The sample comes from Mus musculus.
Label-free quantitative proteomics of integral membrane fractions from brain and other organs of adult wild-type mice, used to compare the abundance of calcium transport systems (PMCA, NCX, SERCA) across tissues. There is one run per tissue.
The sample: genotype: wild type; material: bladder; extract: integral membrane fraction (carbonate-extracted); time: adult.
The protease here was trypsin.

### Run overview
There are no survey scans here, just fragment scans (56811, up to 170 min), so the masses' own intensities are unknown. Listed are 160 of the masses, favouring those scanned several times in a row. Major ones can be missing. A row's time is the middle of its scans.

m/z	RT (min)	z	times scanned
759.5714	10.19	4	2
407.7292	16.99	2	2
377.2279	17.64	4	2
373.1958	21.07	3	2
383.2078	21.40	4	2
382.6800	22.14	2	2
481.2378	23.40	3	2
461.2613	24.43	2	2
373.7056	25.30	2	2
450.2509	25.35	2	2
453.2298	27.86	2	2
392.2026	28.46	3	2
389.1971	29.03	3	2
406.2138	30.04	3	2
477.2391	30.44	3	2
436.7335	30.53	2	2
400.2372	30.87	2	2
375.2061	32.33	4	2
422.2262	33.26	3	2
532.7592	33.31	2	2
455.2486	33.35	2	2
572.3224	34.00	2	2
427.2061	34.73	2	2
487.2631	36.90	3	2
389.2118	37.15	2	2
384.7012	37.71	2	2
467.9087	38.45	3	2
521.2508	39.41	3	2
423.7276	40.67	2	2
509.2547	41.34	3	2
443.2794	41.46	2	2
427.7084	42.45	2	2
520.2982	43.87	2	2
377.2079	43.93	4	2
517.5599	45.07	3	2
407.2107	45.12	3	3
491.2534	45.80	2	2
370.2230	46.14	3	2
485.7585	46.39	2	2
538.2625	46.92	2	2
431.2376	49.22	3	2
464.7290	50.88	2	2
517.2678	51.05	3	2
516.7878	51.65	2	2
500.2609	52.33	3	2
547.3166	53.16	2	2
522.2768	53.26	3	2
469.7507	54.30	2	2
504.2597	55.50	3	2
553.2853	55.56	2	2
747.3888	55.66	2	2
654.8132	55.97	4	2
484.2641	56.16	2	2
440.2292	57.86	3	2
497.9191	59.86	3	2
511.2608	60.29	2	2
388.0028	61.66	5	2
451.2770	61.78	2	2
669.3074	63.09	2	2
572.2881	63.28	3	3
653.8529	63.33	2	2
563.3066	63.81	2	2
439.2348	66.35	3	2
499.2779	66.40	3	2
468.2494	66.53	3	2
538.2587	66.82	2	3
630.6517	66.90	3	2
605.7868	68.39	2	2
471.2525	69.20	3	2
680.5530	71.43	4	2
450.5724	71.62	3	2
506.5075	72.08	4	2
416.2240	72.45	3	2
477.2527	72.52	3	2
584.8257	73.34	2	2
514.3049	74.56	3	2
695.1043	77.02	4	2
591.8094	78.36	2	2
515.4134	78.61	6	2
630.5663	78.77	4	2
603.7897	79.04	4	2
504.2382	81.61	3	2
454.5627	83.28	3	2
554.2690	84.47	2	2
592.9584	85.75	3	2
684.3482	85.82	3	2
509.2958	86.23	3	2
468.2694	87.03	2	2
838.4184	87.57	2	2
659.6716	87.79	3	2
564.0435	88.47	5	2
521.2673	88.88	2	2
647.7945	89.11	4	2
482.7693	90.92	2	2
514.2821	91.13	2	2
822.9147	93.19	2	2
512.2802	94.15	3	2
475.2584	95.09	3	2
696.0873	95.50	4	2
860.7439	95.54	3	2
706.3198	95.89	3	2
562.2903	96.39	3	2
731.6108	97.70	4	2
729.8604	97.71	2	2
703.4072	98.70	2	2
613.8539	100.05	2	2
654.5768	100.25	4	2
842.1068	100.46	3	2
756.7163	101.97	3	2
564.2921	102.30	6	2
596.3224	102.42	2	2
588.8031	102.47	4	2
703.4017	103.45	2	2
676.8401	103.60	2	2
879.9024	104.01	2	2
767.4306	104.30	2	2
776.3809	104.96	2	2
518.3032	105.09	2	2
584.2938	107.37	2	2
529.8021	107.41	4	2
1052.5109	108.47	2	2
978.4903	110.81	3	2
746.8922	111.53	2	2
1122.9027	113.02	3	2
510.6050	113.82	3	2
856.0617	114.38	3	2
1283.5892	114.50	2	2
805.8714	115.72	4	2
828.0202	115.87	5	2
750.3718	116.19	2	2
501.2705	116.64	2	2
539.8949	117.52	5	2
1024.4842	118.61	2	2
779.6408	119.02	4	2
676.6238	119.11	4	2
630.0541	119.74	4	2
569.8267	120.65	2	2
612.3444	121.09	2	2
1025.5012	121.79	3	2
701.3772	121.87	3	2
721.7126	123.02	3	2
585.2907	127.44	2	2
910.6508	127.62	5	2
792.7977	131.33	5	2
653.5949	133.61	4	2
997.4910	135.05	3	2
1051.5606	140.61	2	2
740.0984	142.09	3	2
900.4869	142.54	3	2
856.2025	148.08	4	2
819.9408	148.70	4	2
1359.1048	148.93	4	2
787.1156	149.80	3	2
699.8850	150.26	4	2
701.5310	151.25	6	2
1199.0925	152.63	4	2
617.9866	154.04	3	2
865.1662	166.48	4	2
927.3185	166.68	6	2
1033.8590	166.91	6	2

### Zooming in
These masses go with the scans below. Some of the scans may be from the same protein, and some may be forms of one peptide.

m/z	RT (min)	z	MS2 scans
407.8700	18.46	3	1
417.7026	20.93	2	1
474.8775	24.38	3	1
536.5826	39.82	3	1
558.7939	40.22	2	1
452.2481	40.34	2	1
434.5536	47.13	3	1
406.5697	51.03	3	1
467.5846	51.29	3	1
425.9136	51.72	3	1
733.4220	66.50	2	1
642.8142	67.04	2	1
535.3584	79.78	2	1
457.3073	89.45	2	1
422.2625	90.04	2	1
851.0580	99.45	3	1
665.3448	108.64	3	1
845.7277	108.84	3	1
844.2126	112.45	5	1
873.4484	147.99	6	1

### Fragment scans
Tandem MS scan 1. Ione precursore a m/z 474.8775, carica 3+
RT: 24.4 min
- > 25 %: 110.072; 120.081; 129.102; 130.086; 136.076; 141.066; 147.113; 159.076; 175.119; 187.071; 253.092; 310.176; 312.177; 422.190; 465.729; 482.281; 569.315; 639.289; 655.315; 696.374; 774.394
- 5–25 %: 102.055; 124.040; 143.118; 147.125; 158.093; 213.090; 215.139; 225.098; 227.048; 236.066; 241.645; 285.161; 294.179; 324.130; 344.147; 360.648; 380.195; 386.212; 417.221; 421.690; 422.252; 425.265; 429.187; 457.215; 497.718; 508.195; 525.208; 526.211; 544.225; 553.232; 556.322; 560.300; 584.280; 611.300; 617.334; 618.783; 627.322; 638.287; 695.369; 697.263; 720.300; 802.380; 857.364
Fragment annotation:
E immonium 102.055
H immonium 110.072
y1-NH3 158.093
a2 159.076
y1 175.119
b2 187.071
y4++ 241.645
y5++ 285.161
y2 312.177
internal-IEH 380.195
y3 425.265
y7++ 429.187
y4 482.281
y8++ 497.718
y9-H2O++ 553.232
y5 569.315
y10++ 618.783
y6 720.300
y7 857.364
Call: GEIEHHC[Trioxidation]SGLHR [0.90]
Source protein: Golgi apparatus protein 1 (Glg1, Q61543)

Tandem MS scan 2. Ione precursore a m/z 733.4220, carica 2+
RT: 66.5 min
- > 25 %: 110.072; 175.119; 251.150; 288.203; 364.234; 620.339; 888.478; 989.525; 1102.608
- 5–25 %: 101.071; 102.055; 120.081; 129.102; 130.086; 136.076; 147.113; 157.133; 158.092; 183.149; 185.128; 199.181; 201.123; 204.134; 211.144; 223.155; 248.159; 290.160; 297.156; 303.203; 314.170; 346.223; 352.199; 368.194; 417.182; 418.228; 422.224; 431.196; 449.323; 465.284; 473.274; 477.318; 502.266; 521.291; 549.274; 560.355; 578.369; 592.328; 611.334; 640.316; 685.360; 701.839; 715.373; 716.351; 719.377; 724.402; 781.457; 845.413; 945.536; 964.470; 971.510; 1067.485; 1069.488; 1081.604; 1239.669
Fragment annotation:
Q immonium 101.071
H immonium 110.072
y1-H2O 129.102
y1-NH3 130.086
y1 147.113
a2 199.181
internal-LH-CO 223.155
y2 248.159
internal-LH 251.150
internal-PAQ 297.156
b3-H2O 346.223
internal-HLT 352.199
b3 364.234
internal-PAQA 368.194
y4 422.224
a4 449.323
internal-LHLT 465.284
b9++ 473.274
b4 477.318
y5 521.291
b5-H2O 560.355
b5 578.369
y6 592.328
y12-H2O++ 611.334
y12++ 620.339
y9 888.478
y10-H2O 971.510
y10 989.525
y11 1102.608
y12 1239.669
Call: ILHLTPAQAVSSTK [0.99]
Source protein: Perilipin-1 (Plin1, Q8CGN5)

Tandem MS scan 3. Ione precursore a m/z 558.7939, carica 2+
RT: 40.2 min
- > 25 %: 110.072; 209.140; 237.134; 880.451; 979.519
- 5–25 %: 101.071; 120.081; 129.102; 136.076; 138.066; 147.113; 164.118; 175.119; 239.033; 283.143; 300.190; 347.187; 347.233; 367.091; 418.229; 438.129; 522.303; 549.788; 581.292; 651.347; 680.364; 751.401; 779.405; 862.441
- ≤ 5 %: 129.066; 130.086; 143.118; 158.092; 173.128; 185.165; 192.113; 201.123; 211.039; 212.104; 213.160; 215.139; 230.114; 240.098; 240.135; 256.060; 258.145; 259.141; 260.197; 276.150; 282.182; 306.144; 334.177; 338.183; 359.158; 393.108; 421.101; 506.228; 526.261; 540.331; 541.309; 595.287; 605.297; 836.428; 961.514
Fragment annotation:
Q immonium 101.071
H immonium 110.072
F immonium 120.081
y1-NH3 158.092
internal-VT-CO 173.128
y1 175.119
internal-VT 201.123
a2 209.140
internal-TQ-H2O 212.104
internal-TQ 230.114
b2 237.134
y2-NH3 259.141
b3 338.183
internal-TQE 359.158
y4 522.303
precursor-H2O++ 549.788
b5 595.287
y5 651.347
y6 779.405
y7-H2O 862.441
y7 880.451
y8-H2O 961.514
y8 979.519
Call: HVTQEFVTR [0.99]
Source protein: Integrin beta-4 (Itgb4, A2A863)

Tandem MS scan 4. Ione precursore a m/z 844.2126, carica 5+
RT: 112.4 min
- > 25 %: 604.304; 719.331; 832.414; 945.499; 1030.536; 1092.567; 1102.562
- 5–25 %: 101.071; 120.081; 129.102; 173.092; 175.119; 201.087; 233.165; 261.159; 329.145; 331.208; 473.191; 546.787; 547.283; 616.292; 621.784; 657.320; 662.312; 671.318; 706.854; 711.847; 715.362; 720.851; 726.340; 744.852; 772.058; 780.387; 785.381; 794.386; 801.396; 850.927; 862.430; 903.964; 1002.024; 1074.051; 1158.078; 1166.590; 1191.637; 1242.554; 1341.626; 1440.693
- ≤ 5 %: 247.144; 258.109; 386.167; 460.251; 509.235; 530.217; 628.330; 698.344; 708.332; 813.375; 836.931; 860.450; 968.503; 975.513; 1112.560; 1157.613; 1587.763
Fragment annotation:
F immonium 120.081
y1 175.119
y10++ 621.784
y11-H2O++ 662.312
y11++ 671.318
b12-H2O++ 726.340
y12++ 744.852
y13++ 801.396
y10 1242.554
y11 1341.626
Call: YC[Carbamidomethyl]VLASLDERFDAHLAQAENLQALFVALNDQVFEIR with a calcium ion in place of two protons (+37.947 Da); the site is not settled [0.30]
Source protein: Serine/threonine-protein kinase mTOR (Mtor, Q9JLN9), if the peptide is right

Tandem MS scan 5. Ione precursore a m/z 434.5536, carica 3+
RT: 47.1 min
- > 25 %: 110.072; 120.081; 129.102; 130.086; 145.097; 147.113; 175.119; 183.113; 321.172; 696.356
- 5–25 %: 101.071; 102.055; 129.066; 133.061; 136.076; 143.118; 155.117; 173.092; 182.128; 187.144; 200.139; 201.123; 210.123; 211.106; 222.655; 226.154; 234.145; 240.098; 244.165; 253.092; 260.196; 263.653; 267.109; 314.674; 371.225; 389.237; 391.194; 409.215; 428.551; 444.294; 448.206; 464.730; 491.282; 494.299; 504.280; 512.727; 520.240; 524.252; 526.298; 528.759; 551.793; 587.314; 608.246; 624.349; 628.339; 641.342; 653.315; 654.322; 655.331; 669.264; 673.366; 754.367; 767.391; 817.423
Fragment annotation:
a1 101.071
E immonium 102.055
H immonium 110.072
F immonium 120.081
y1-H2O 129.102
y1-NH3 130.086
y1 147.113
a2 200.139
b2-H2O 210.123
b2-NH3 211.106
y2 260.196
y4++ 263.653
internal-HE 267.109
y3-H2O 371.225
y3 389.237
y7++ 409.215
precursor-H2O+++ 428.551
b8-H2O++ 448.206
y8-NH3++ 464.730
b9-H2O++ 512.727
b5-H2O 524.252
y4 526.298
y9-H2O++ 528.759
y5 673.366
y7 817.423
Call: QVEQGSFHELK [0.99]
Source protein: Integrin beta-4 (Itgb4, A2A863)

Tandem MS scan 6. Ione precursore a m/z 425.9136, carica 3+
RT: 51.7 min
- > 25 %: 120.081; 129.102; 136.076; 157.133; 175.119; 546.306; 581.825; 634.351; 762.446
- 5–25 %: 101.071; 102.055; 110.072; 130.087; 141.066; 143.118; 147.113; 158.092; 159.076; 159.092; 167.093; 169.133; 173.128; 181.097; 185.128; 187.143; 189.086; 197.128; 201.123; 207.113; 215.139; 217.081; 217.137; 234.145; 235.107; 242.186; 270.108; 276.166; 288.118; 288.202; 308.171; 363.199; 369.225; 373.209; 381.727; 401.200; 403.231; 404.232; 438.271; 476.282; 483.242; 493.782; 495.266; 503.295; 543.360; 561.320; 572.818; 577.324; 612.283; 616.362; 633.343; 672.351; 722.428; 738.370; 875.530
Fragment annotation:
E immonium 102.055
internal-AS-H2O 141.066
a2 157.133
y1-NH3 158.092
internal-AS 159.076
internal-IS-CO 173.128
y1 175.119
b2 185.128
internal-TI-CO 187.143
internal-ST 189.086
internal-TI-H2O 197.128
internal-IS 201.123
internal-TI 215.139
internal-SE 217.081
internal-LK 242.186
internal-ASE-H2O 270.108
y2 276.166
internal-ASE 288.118
y3 363.199
a4 373.209
y7++ 381.727
b4 401.200
y8++ 438.271
y4 476.282
y9-H2O++ 493.782
y10++ 546.306
y11-H2O++ 572.818
y5 577.324
y11++ 581.825
y6 634.351
y7 762.446
y8 875.530
Call: IASELKGTISTR [0.99]
Source protein: Perilipin-1 (Plin1, Q8CGN5)

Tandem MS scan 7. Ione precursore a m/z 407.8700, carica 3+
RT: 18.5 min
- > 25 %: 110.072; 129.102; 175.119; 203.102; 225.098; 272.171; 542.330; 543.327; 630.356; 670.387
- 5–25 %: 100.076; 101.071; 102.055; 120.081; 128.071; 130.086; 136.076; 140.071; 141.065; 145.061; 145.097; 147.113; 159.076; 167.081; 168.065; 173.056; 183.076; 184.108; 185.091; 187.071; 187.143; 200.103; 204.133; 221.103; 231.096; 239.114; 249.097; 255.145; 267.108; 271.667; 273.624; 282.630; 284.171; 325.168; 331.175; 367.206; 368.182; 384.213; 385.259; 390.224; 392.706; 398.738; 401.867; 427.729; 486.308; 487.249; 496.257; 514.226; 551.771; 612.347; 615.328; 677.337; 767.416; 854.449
Fragment annotation:
E immonium 102.055
H immonium 110.072
internal-GT-H2O 141.065
internal-SG 145.061
internal-GT 159.076
y1 175.119
a2 203.102
internal-HS 225.098
b2 231.096
internal-EH-CO 239.114
internal-EH-H2O 249.097
y2-NH3 255.145
internal-EH 267.108
y2 272.171
y9+++ 331.175
y7++ 384.213
y3 385.259
precursor-H2O+++ 401.867
y8++ 427.729
y4 486.308
y9-H2O++ 487.249
y9++ 496.257
y5 543.327
y10-H2O++ 551.771
y6-H2O 612.347
y6 630.356
y7 767.416
y8 854.449
Call: TEHSHSGTLPR [0.99]
Source protein: Integrin beta-4 (Itgb4, A2A863)

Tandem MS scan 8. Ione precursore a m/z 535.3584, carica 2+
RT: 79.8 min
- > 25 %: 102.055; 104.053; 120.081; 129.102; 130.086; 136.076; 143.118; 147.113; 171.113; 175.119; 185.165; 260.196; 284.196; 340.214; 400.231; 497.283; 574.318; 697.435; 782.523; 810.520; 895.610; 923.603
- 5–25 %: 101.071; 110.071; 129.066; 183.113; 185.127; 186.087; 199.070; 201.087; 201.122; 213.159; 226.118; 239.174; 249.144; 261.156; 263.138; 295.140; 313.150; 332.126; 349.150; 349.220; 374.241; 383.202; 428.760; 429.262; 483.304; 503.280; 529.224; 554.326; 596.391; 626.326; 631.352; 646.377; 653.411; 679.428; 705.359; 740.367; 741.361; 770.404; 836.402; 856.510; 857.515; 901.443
Fragment annotation:
y1-H2O 129.102
y1-NH3 130.086
y1 147.113
y2 260.196
b6-H2O++ 340.214
b6++ 349.220
b4 483.304
b5 596.391
b6-H2O 679.428
b6 697.435
a7 782.523
b7 810.520
a8 895.610
b8 923.603
Call: RLVNITIIK [0.80]
Source protein: Integrin beta-4 (Itgb4, A2A863), if the peptide is right
Likely co-fragmented peptide: VALVYGQMNEPPGAR (3+, m/z 534.61): b2 171.113, y1 175.119, b3 284.196, y4 400.231, y5 497.283, y6 626.326, y7 740.367

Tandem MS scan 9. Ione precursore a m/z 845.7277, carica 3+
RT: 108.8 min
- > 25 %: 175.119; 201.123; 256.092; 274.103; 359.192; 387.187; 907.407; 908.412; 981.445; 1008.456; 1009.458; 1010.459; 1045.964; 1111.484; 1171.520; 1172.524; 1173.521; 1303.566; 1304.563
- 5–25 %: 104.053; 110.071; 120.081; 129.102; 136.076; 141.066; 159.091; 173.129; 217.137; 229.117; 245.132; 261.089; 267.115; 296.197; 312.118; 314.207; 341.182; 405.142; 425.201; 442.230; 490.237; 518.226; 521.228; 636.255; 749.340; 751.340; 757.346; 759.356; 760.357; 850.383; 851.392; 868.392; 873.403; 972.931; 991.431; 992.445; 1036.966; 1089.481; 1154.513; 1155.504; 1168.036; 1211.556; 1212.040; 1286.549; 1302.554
Fragment annotation:
M immonium 104.053
F immonium 120.081
a2 173.129
y1 175.119
b2 201.123
b3-H2O 296.197
b3 314.207
y7 759.356
y13++ 760.357
y15++ 868.392
y8 873.403
y17-NH3++ 972.931
y17++ 981.445
y18-H2O++ 1036.966
y18++ 1045.964
y19++ 1111.484
y20++ 1168.036
b21-NH3++ 1172.524
y21++ 1211.556
Call: LSLMEPESEFRDIDNPSAEAER [0.90]
Source protein: Perilipin-1 (Plin1, Q8CGN5)
Likely co-fragmented peptide: GTDIMYTGTLDC[Carbamidomethyl]WR (2+, m/z 844.87): b3 274.103, b4 387.187, b5 518.226, y3 521.228, y4 636.255, y5 749.340, y6 850.383, y7 907.407, y8 1008.456, y9 1171.520, y10 1302.554

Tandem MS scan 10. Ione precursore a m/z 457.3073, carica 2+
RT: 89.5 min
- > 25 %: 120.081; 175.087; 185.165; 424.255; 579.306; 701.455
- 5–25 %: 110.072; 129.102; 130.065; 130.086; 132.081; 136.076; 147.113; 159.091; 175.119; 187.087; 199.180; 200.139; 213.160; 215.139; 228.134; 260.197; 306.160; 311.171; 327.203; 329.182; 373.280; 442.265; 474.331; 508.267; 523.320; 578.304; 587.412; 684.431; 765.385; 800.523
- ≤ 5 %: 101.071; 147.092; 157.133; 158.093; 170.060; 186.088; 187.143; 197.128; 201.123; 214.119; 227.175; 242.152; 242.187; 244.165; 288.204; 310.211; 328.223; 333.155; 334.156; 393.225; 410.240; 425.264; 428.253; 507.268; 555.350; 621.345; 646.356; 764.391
Fragment annotation:
y1-H2O 129.102
y1-NH3 130.086
y1 147.113
a2 185.165
b2 213.160
y2-H2O 242.187
y2 260.197
internal-ITI-H2O 310.211
internal-NIT-H2O 311.171
b3 327.203
internal-ITI 328.223
internal-NIT 329.182
y3 373.280
internal-VNIT 428.253
internal-NITI 442.265
y4 474.331
b5-H2O 523.320
y5 587.412
y6-NH3 684.431
y6 701.455
y7 800.523
Call: LVNITIIK [0.98]
Source protein: Integrin beta-4 (Itgb4, A2A863) (or a close relative)

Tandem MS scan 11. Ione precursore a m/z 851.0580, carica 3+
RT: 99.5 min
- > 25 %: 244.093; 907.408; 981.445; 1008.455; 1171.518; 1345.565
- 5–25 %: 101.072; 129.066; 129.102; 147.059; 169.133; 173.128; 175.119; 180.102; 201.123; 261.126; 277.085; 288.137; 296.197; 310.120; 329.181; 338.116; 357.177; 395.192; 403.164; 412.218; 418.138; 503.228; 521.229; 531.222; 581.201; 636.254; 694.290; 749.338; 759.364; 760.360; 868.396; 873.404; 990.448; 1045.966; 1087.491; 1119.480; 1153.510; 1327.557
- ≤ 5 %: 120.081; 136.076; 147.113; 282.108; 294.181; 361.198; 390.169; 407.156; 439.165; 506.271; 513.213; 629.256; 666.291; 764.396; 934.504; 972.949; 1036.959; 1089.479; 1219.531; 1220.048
Against scan 9, this peptide measures about 15.99 Da heavier. Recurring here: that scan's b2, y1, y7, y8, y13++, y15++, y17++ and y18++. Shifted by that mass, divided by the ion's charge: that scan's y19++ to 1119.480, y21++ to 1219.531.
Fragment annotation:
F immonium 120.081
a2 173.128
y1 175.119
b2 201.123
b3-H2O 296.197
internal-LM[Oxidation]E 390.169
y7 759.364
y13++ 760.360
y15++ 868.396
y8 873.404
y17++ 981.445
y18-H2O++ 1036.959
y18++ 1045.966
y19++ 1119.480
y21++ 1219.531
Call: LSLM[Oxidation]EPESEFRDIDNPSAEAER [0.99]
Source protein: Perilipin-1 (Plin1, Q8CGN5)

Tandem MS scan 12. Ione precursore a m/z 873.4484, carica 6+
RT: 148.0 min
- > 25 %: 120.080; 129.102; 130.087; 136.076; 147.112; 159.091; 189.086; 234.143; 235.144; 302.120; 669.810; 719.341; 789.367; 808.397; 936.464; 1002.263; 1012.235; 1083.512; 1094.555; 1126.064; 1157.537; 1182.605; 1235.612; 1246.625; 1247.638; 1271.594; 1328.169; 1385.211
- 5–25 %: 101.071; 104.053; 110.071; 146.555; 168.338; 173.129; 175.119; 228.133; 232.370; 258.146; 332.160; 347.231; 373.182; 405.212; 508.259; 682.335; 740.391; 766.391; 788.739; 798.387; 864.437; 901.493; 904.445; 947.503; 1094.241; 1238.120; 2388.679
Fragment annotation: none made
Call: unknown

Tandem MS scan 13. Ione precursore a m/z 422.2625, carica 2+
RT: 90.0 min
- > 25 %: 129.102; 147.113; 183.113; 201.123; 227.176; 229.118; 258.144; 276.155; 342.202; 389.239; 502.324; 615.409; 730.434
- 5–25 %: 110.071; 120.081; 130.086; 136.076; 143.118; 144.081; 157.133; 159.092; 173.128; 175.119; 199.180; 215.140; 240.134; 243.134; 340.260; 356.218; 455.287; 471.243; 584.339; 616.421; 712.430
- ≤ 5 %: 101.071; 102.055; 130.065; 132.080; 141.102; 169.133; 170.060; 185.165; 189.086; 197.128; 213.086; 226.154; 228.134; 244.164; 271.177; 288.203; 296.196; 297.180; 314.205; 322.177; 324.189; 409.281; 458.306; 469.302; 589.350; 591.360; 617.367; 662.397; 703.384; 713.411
Fragment annotation:
E immonium 102.055
y1-H2O 129.102
y1-NH3 130.086
y1 147.113
internal-LL-CO 199.180
a2 201.123
internal-LE-CO 215.140
internal-LL 227.176
b2 229.118
internal-LE 243.134
y2-H2O 258.144
y2 276.155
a3 314.205
b3-H2O 324.189
internal-LLL 340.260
b3 342.202
internal-LLE 356.218
y3 389.239
b4 455.287
internal-LLLE 469.302
y4 502.324
y5 615.409
y6-H2O 712.430
y6-NH3 713.411
y6 730.434
Call: LDLLLEK [0.90]

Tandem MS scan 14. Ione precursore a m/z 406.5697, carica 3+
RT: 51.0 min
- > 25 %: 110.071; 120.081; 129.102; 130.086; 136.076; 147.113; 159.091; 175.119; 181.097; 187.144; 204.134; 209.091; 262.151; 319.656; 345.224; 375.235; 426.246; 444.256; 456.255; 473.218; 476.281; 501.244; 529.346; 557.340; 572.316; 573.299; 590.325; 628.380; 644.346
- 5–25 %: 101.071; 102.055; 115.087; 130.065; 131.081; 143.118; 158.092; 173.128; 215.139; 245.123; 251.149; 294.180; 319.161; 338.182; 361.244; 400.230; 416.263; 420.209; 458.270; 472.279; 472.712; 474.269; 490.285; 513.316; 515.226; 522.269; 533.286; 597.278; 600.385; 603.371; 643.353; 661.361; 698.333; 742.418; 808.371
Fragment annotation:
b2-NH3++ 120.081
y1-NH3 158.092
y1 175.119
internal-TL-CO 187.144
internal-TL 215.139
y2-NH3 245.123
y2 262.151
y3 375.235
a4 416.263
b4-H2O 426.246
b4 444.256
y4-H2O 458.270
y4 476.281
a5 529.346
b5 557.340
y5-H2O 572.316
y5-NH3 573.299
y5 590.325
a6 600.385
b6 628.380
y6-H2O 643.353
y6 661.361
b7 742.418
Call: RVSTLANTLSR [0.99]
Source protein: Perilipin-1 (Plin1, Q8CGN5)

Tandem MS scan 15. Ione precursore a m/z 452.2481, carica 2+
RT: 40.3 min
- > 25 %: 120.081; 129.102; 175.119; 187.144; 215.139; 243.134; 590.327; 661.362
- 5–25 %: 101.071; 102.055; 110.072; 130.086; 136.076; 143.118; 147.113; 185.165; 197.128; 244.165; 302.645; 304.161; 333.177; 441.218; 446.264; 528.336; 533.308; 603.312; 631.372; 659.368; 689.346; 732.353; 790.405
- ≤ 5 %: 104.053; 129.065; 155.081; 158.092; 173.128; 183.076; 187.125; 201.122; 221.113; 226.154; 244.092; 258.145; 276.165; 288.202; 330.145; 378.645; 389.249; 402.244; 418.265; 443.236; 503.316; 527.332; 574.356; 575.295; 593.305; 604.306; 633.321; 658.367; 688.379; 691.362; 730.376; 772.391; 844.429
Fragment annotation:
E immonium 102.055
y1-NH3 158.092
y1 175.119
a2 215.139
b2 243.134
internal-GSL 258.145
y2 276.165
y3 389.249
y5 533.308
y6 590.327
y7 661.362
y8-H2O 772.391
y8 790.405
Call: LEAGGSLTR [0.99]
Source protein: Integrin beta-4 (Itgb4, A2A863)

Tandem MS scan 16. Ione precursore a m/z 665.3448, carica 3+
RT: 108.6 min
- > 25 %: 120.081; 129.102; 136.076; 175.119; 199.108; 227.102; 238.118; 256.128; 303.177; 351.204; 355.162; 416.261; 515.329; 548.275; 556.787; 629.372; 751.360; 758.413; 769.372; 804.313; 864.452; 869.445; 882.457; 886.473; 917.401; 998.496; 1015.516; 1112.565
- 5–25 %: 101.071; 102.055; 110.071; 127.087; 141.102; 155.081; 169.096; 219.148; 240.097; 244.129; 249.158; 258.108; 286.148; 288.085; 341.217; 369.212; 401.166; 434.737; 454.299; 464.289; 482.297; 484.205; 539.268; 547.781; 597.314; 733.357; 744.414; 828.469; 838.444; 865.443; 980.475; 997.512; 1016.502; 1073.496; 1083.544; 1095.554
Fragment annotation:
Q immonium 101.071
E immonium 102.055
a2 127.087
b2 155.081
y1 175.119
internal-PT 199.108
internal-PE 227.102
b3-H2O 238.118
internal-EQ-H2O 240.097
b3 256.128
internal-EQ 258.108
y2-NH3 286.148
y2 303.177
a4 341.217
b4-H2O 351.204
internal-PEQ 355.162
b4 369.212
internal-LDGD 401.166
y3 416.261
y7-H2O++ 434.737
a5 454.299
b5-H2O 464.289
b5 482.297
internal-PEQE 484.205
y4 515.329
y9-H2O++ 547.781
y9-NH3++ 548.275
y9++ 556.787
y5 629.372
b8-H2O 751.360
y6 758.413
b8 769.372
b9-H2O 864.452
y7-NH3 869.445
b9 882.457
y7 886.473
y8-H2O 997.512
y8-NH3 998.496
y8 1015.516
y9 1112.565
Call: GPTLLDGDLPEQENVLQR [0.99]
Source protein: Perilipin-1 (Plin1, Q8CGN5)

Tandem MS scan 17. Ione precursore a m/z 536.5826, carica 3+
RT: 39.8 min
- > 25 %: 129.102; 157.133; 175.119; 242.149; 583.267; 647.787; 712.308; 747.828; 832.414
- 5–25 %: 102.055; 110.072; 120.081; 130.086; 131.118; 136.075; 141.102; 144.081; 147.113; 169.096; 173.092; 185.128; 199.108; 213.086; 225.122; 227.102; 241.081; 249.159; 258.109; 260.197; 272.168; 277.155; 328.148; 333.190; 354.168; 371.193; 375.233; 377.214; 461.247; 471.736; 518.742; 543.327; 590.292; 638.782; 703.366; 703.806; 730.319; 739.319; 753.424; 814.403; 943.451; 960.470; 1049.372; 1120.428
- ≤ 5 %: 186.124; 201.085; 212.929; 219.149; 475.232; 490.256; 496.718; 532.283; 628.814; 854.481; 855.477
Fragment annotation:
E immonium 102.055
a2 157.133
internal-AE-CO 173.092
y1 175.119
b2 185.128
internal-AE 201.085
y3 375.233
y7++ 475.232
y4 490.256
y8++ 518.742
y9++ 583.267
y10-H2O++ 638.782
y10++ 647.787
y11++ 712.308
y12-NH3++ 739.319
y12++ 747.828
Call: LAEEESC[Carbamidomethyl]R[Methyl]EDVTR [0.40]; alternatively LAEEESC[Carbamidomethyl]RE[Methyl]DVTR [0.35]; alternatively LAEEESC[Carbamidomethyl]RED[Methyl]VTR [0.10]
These differ only in where the modification sits.
Source protein: Golgi apparatus protein 1 (Glg1, Q61543)

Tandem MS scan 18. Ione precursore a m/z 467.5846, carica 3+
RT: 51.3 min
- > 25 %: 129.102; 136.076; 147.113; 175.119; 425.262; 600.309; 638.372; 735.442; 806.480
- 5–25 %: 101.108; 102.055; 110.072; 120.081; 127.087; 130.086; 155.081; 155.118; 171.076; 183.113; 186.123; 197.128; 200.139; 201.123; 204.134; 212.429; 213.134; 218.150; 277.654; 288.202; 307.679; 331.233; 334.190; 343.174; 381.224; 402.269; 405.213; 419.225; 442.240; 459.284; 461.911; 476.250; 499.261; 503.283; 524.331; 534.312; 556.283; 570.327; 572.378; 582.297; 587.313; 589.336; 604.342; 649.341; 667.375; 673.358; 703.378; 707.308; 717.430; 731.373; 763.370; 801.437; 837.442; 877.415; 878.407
Fragment annotation:
E immonium 102.055
H immonium 110.072
Y immonium 136.076
y1 175.119
y3++ 213.134
y2 288.202
b3 343.174
y3 425.262
b4 442.240
precursor-NH3+++ 461.911
b5 499.261
y4 524.331
b6-H2O 582.297
b6 600.309
y5 638.372
b7 763.370
y6 801.437
b8 877.415
Call: RGEVGTYNVHLR [0.99]
Source protein: Integrin beta-4 (Itgb4, A2A863)

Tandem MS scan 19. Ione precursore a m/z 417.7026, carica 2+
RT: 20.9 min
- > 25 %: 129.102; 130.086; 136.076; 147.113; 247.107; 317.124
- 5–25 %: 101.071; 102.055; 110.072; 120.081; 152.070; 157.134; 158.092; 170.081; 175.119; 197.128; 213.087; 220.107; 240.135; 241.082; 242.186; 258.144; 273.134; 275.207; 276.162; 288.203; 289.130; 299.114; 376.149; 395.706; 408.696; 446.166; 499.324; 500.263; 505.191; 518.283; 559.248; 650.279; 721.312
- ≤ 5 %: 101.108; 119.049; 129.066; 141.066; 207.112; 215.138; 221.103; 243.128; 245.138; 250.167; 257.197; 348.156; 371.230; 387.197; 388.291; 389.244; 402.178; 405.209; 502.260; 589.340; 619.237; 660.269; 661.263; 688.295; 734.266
Fragment annotation:
K immonium 101.108
E immonium 102.055
y1-H2O 129.102
y1-NH3 130.086
y1 147.113
a2 158.092
y2-H2O 258.144
a3 289.130
b3-H2O 299.114
b3 317.124
y3-H2O 371.230
y3 389.244
precursor-H2O++ 408.696
b4 446.166
y4-H2O 500.263
y4 518.283
b5 559.248
b6 688.295
Call: NAMELEK [0.70]
Source protein: Transmembrane protein 247 (Tmem247, Q497K7), if the peptide is right

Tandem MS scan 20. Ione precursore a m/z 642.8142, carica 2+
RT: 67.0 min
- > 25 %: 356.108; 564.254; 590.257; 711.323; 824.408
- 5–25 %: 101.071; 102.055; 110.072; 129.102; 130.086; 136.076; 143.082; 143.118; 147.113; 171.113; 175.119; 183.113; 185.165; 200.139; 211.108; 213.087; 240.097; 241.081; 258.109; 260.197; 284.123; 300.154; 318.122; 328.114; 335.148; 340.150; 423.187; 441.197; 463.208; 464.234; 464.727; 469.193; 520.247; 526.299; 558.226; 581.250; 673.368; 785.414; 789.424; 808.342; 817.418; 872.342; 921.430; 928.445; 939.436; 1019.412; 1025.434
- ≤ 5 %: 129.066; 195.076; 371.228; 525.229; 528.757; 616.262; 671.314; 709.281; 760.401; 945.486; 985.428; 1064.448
Relative to scan 5, the neutral mass is about 17.03 Da lighter. The peaks in common include scan 5's y1, y2, y4, y5 and y7.
Fragment annotation:
Q immonium 101.071
E immonium 102.055
H immonium 110.072
y1-H2O 129.102
y1-NH3 130.086
y1 147.113
a2 183.113
b2 211.108
y2 260.197
b3 340.150
y3-H2O 371.228
y8-H2O++ 464.234
y8-NH3++ 464.727
b5 525.229
y4 526.299
y9-H2O++ 528.757
y5 673.368
y6 760.401
y7 817.418
y8-NH3 928.445
y8 945.486
b9 1025.434
Call: [Gln->pyro-Glu]-QVEQGSFHELK [0.99]
Source protein: Integrin beta-4 (Itgb4, A2A863)

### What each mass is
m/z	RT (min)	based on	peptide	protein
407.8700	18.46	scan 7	TEHSHSGTLPR	Itgb4
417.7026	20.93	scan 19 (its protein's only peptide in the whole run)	NAMELEK (uncertain)	Tmem247, if the peptide is right (rests on one peptide)
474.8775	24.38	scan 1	GEIEHHC[Trioxidation]SGLHR	Glg1
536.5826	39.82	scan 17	LAEEESC[Carbamidomethyl]R[Methyl]EDVTR (site uncertain)	Glg1
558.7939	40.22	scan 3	HVTQEFVTR	Itgb4
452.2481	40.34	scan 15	LEAGGSLTR	Itgb4
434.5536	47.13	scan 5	QVEQGSFHELK	Itgb4
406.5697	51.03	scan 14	RVSTLANTLSR	Plin1
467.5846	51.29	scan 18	RGEVGTYNVHLR	Itgb4
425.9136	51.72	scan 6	IASELKGTISTR	Plin1
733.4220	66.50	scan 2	ILHLTPAQAVSSTK	Plin1
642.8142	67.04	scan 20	[Gln->pyro-Glu]-QVEQGSFHELK	Itgb4
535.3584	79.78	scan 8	RLVNITIIK (uncertain)	Itgb4, if the peptide is right
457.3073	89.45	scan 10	LVNITIIK	Itgb4 (or a close relative)
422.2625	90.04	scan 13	LDLLLEK	-
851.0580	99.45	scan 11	LSLM[Oxidation]EPESEFRDIDNPSAEAER	Plin1
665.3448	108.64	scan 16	GPTLLDGDLPEQENVLQR	Plin1
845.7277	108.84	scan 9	LSLMEPESEFRDIDNPSAEAER	Plin1
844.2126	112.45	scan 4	YC[Carbamidomethyl]VLASLDERFDAHLAQAENLQALFVALNDQVFEIR plus a calcium ion in place of two protons (+37.947 Da), site not determined (only a guess)	Mtor, if the peptide is right
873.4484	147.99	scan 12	unknown	-

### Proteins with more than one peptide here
- Scans 1 and 17: 2 peptides of Golgi apparatus protein 1 (Glg1, Q61543). These scans cover residues 108-120 and 442-453 of its 1175 residues.
- Scans 2, 6, 9, 11, 14 and 16: 5 peptides of Perilipin-1 (Plin1, Q8CGN5). These scans cover residues 6-23, 112-123, 220-230, 366-379 and 409-430 of its 517 residues.
- Scans 3, 5, 7, 10, 15, 18 and 20: 6 peptides of Integrin beta-4 (Itgb4, A2A863). These scans cover residues 403-414, 907-917, 980-987, 1494-1504 and 1782-1799 of its 1818 residues. 1 of the peptides could also come from a close relative. Scan 8 may belong here too.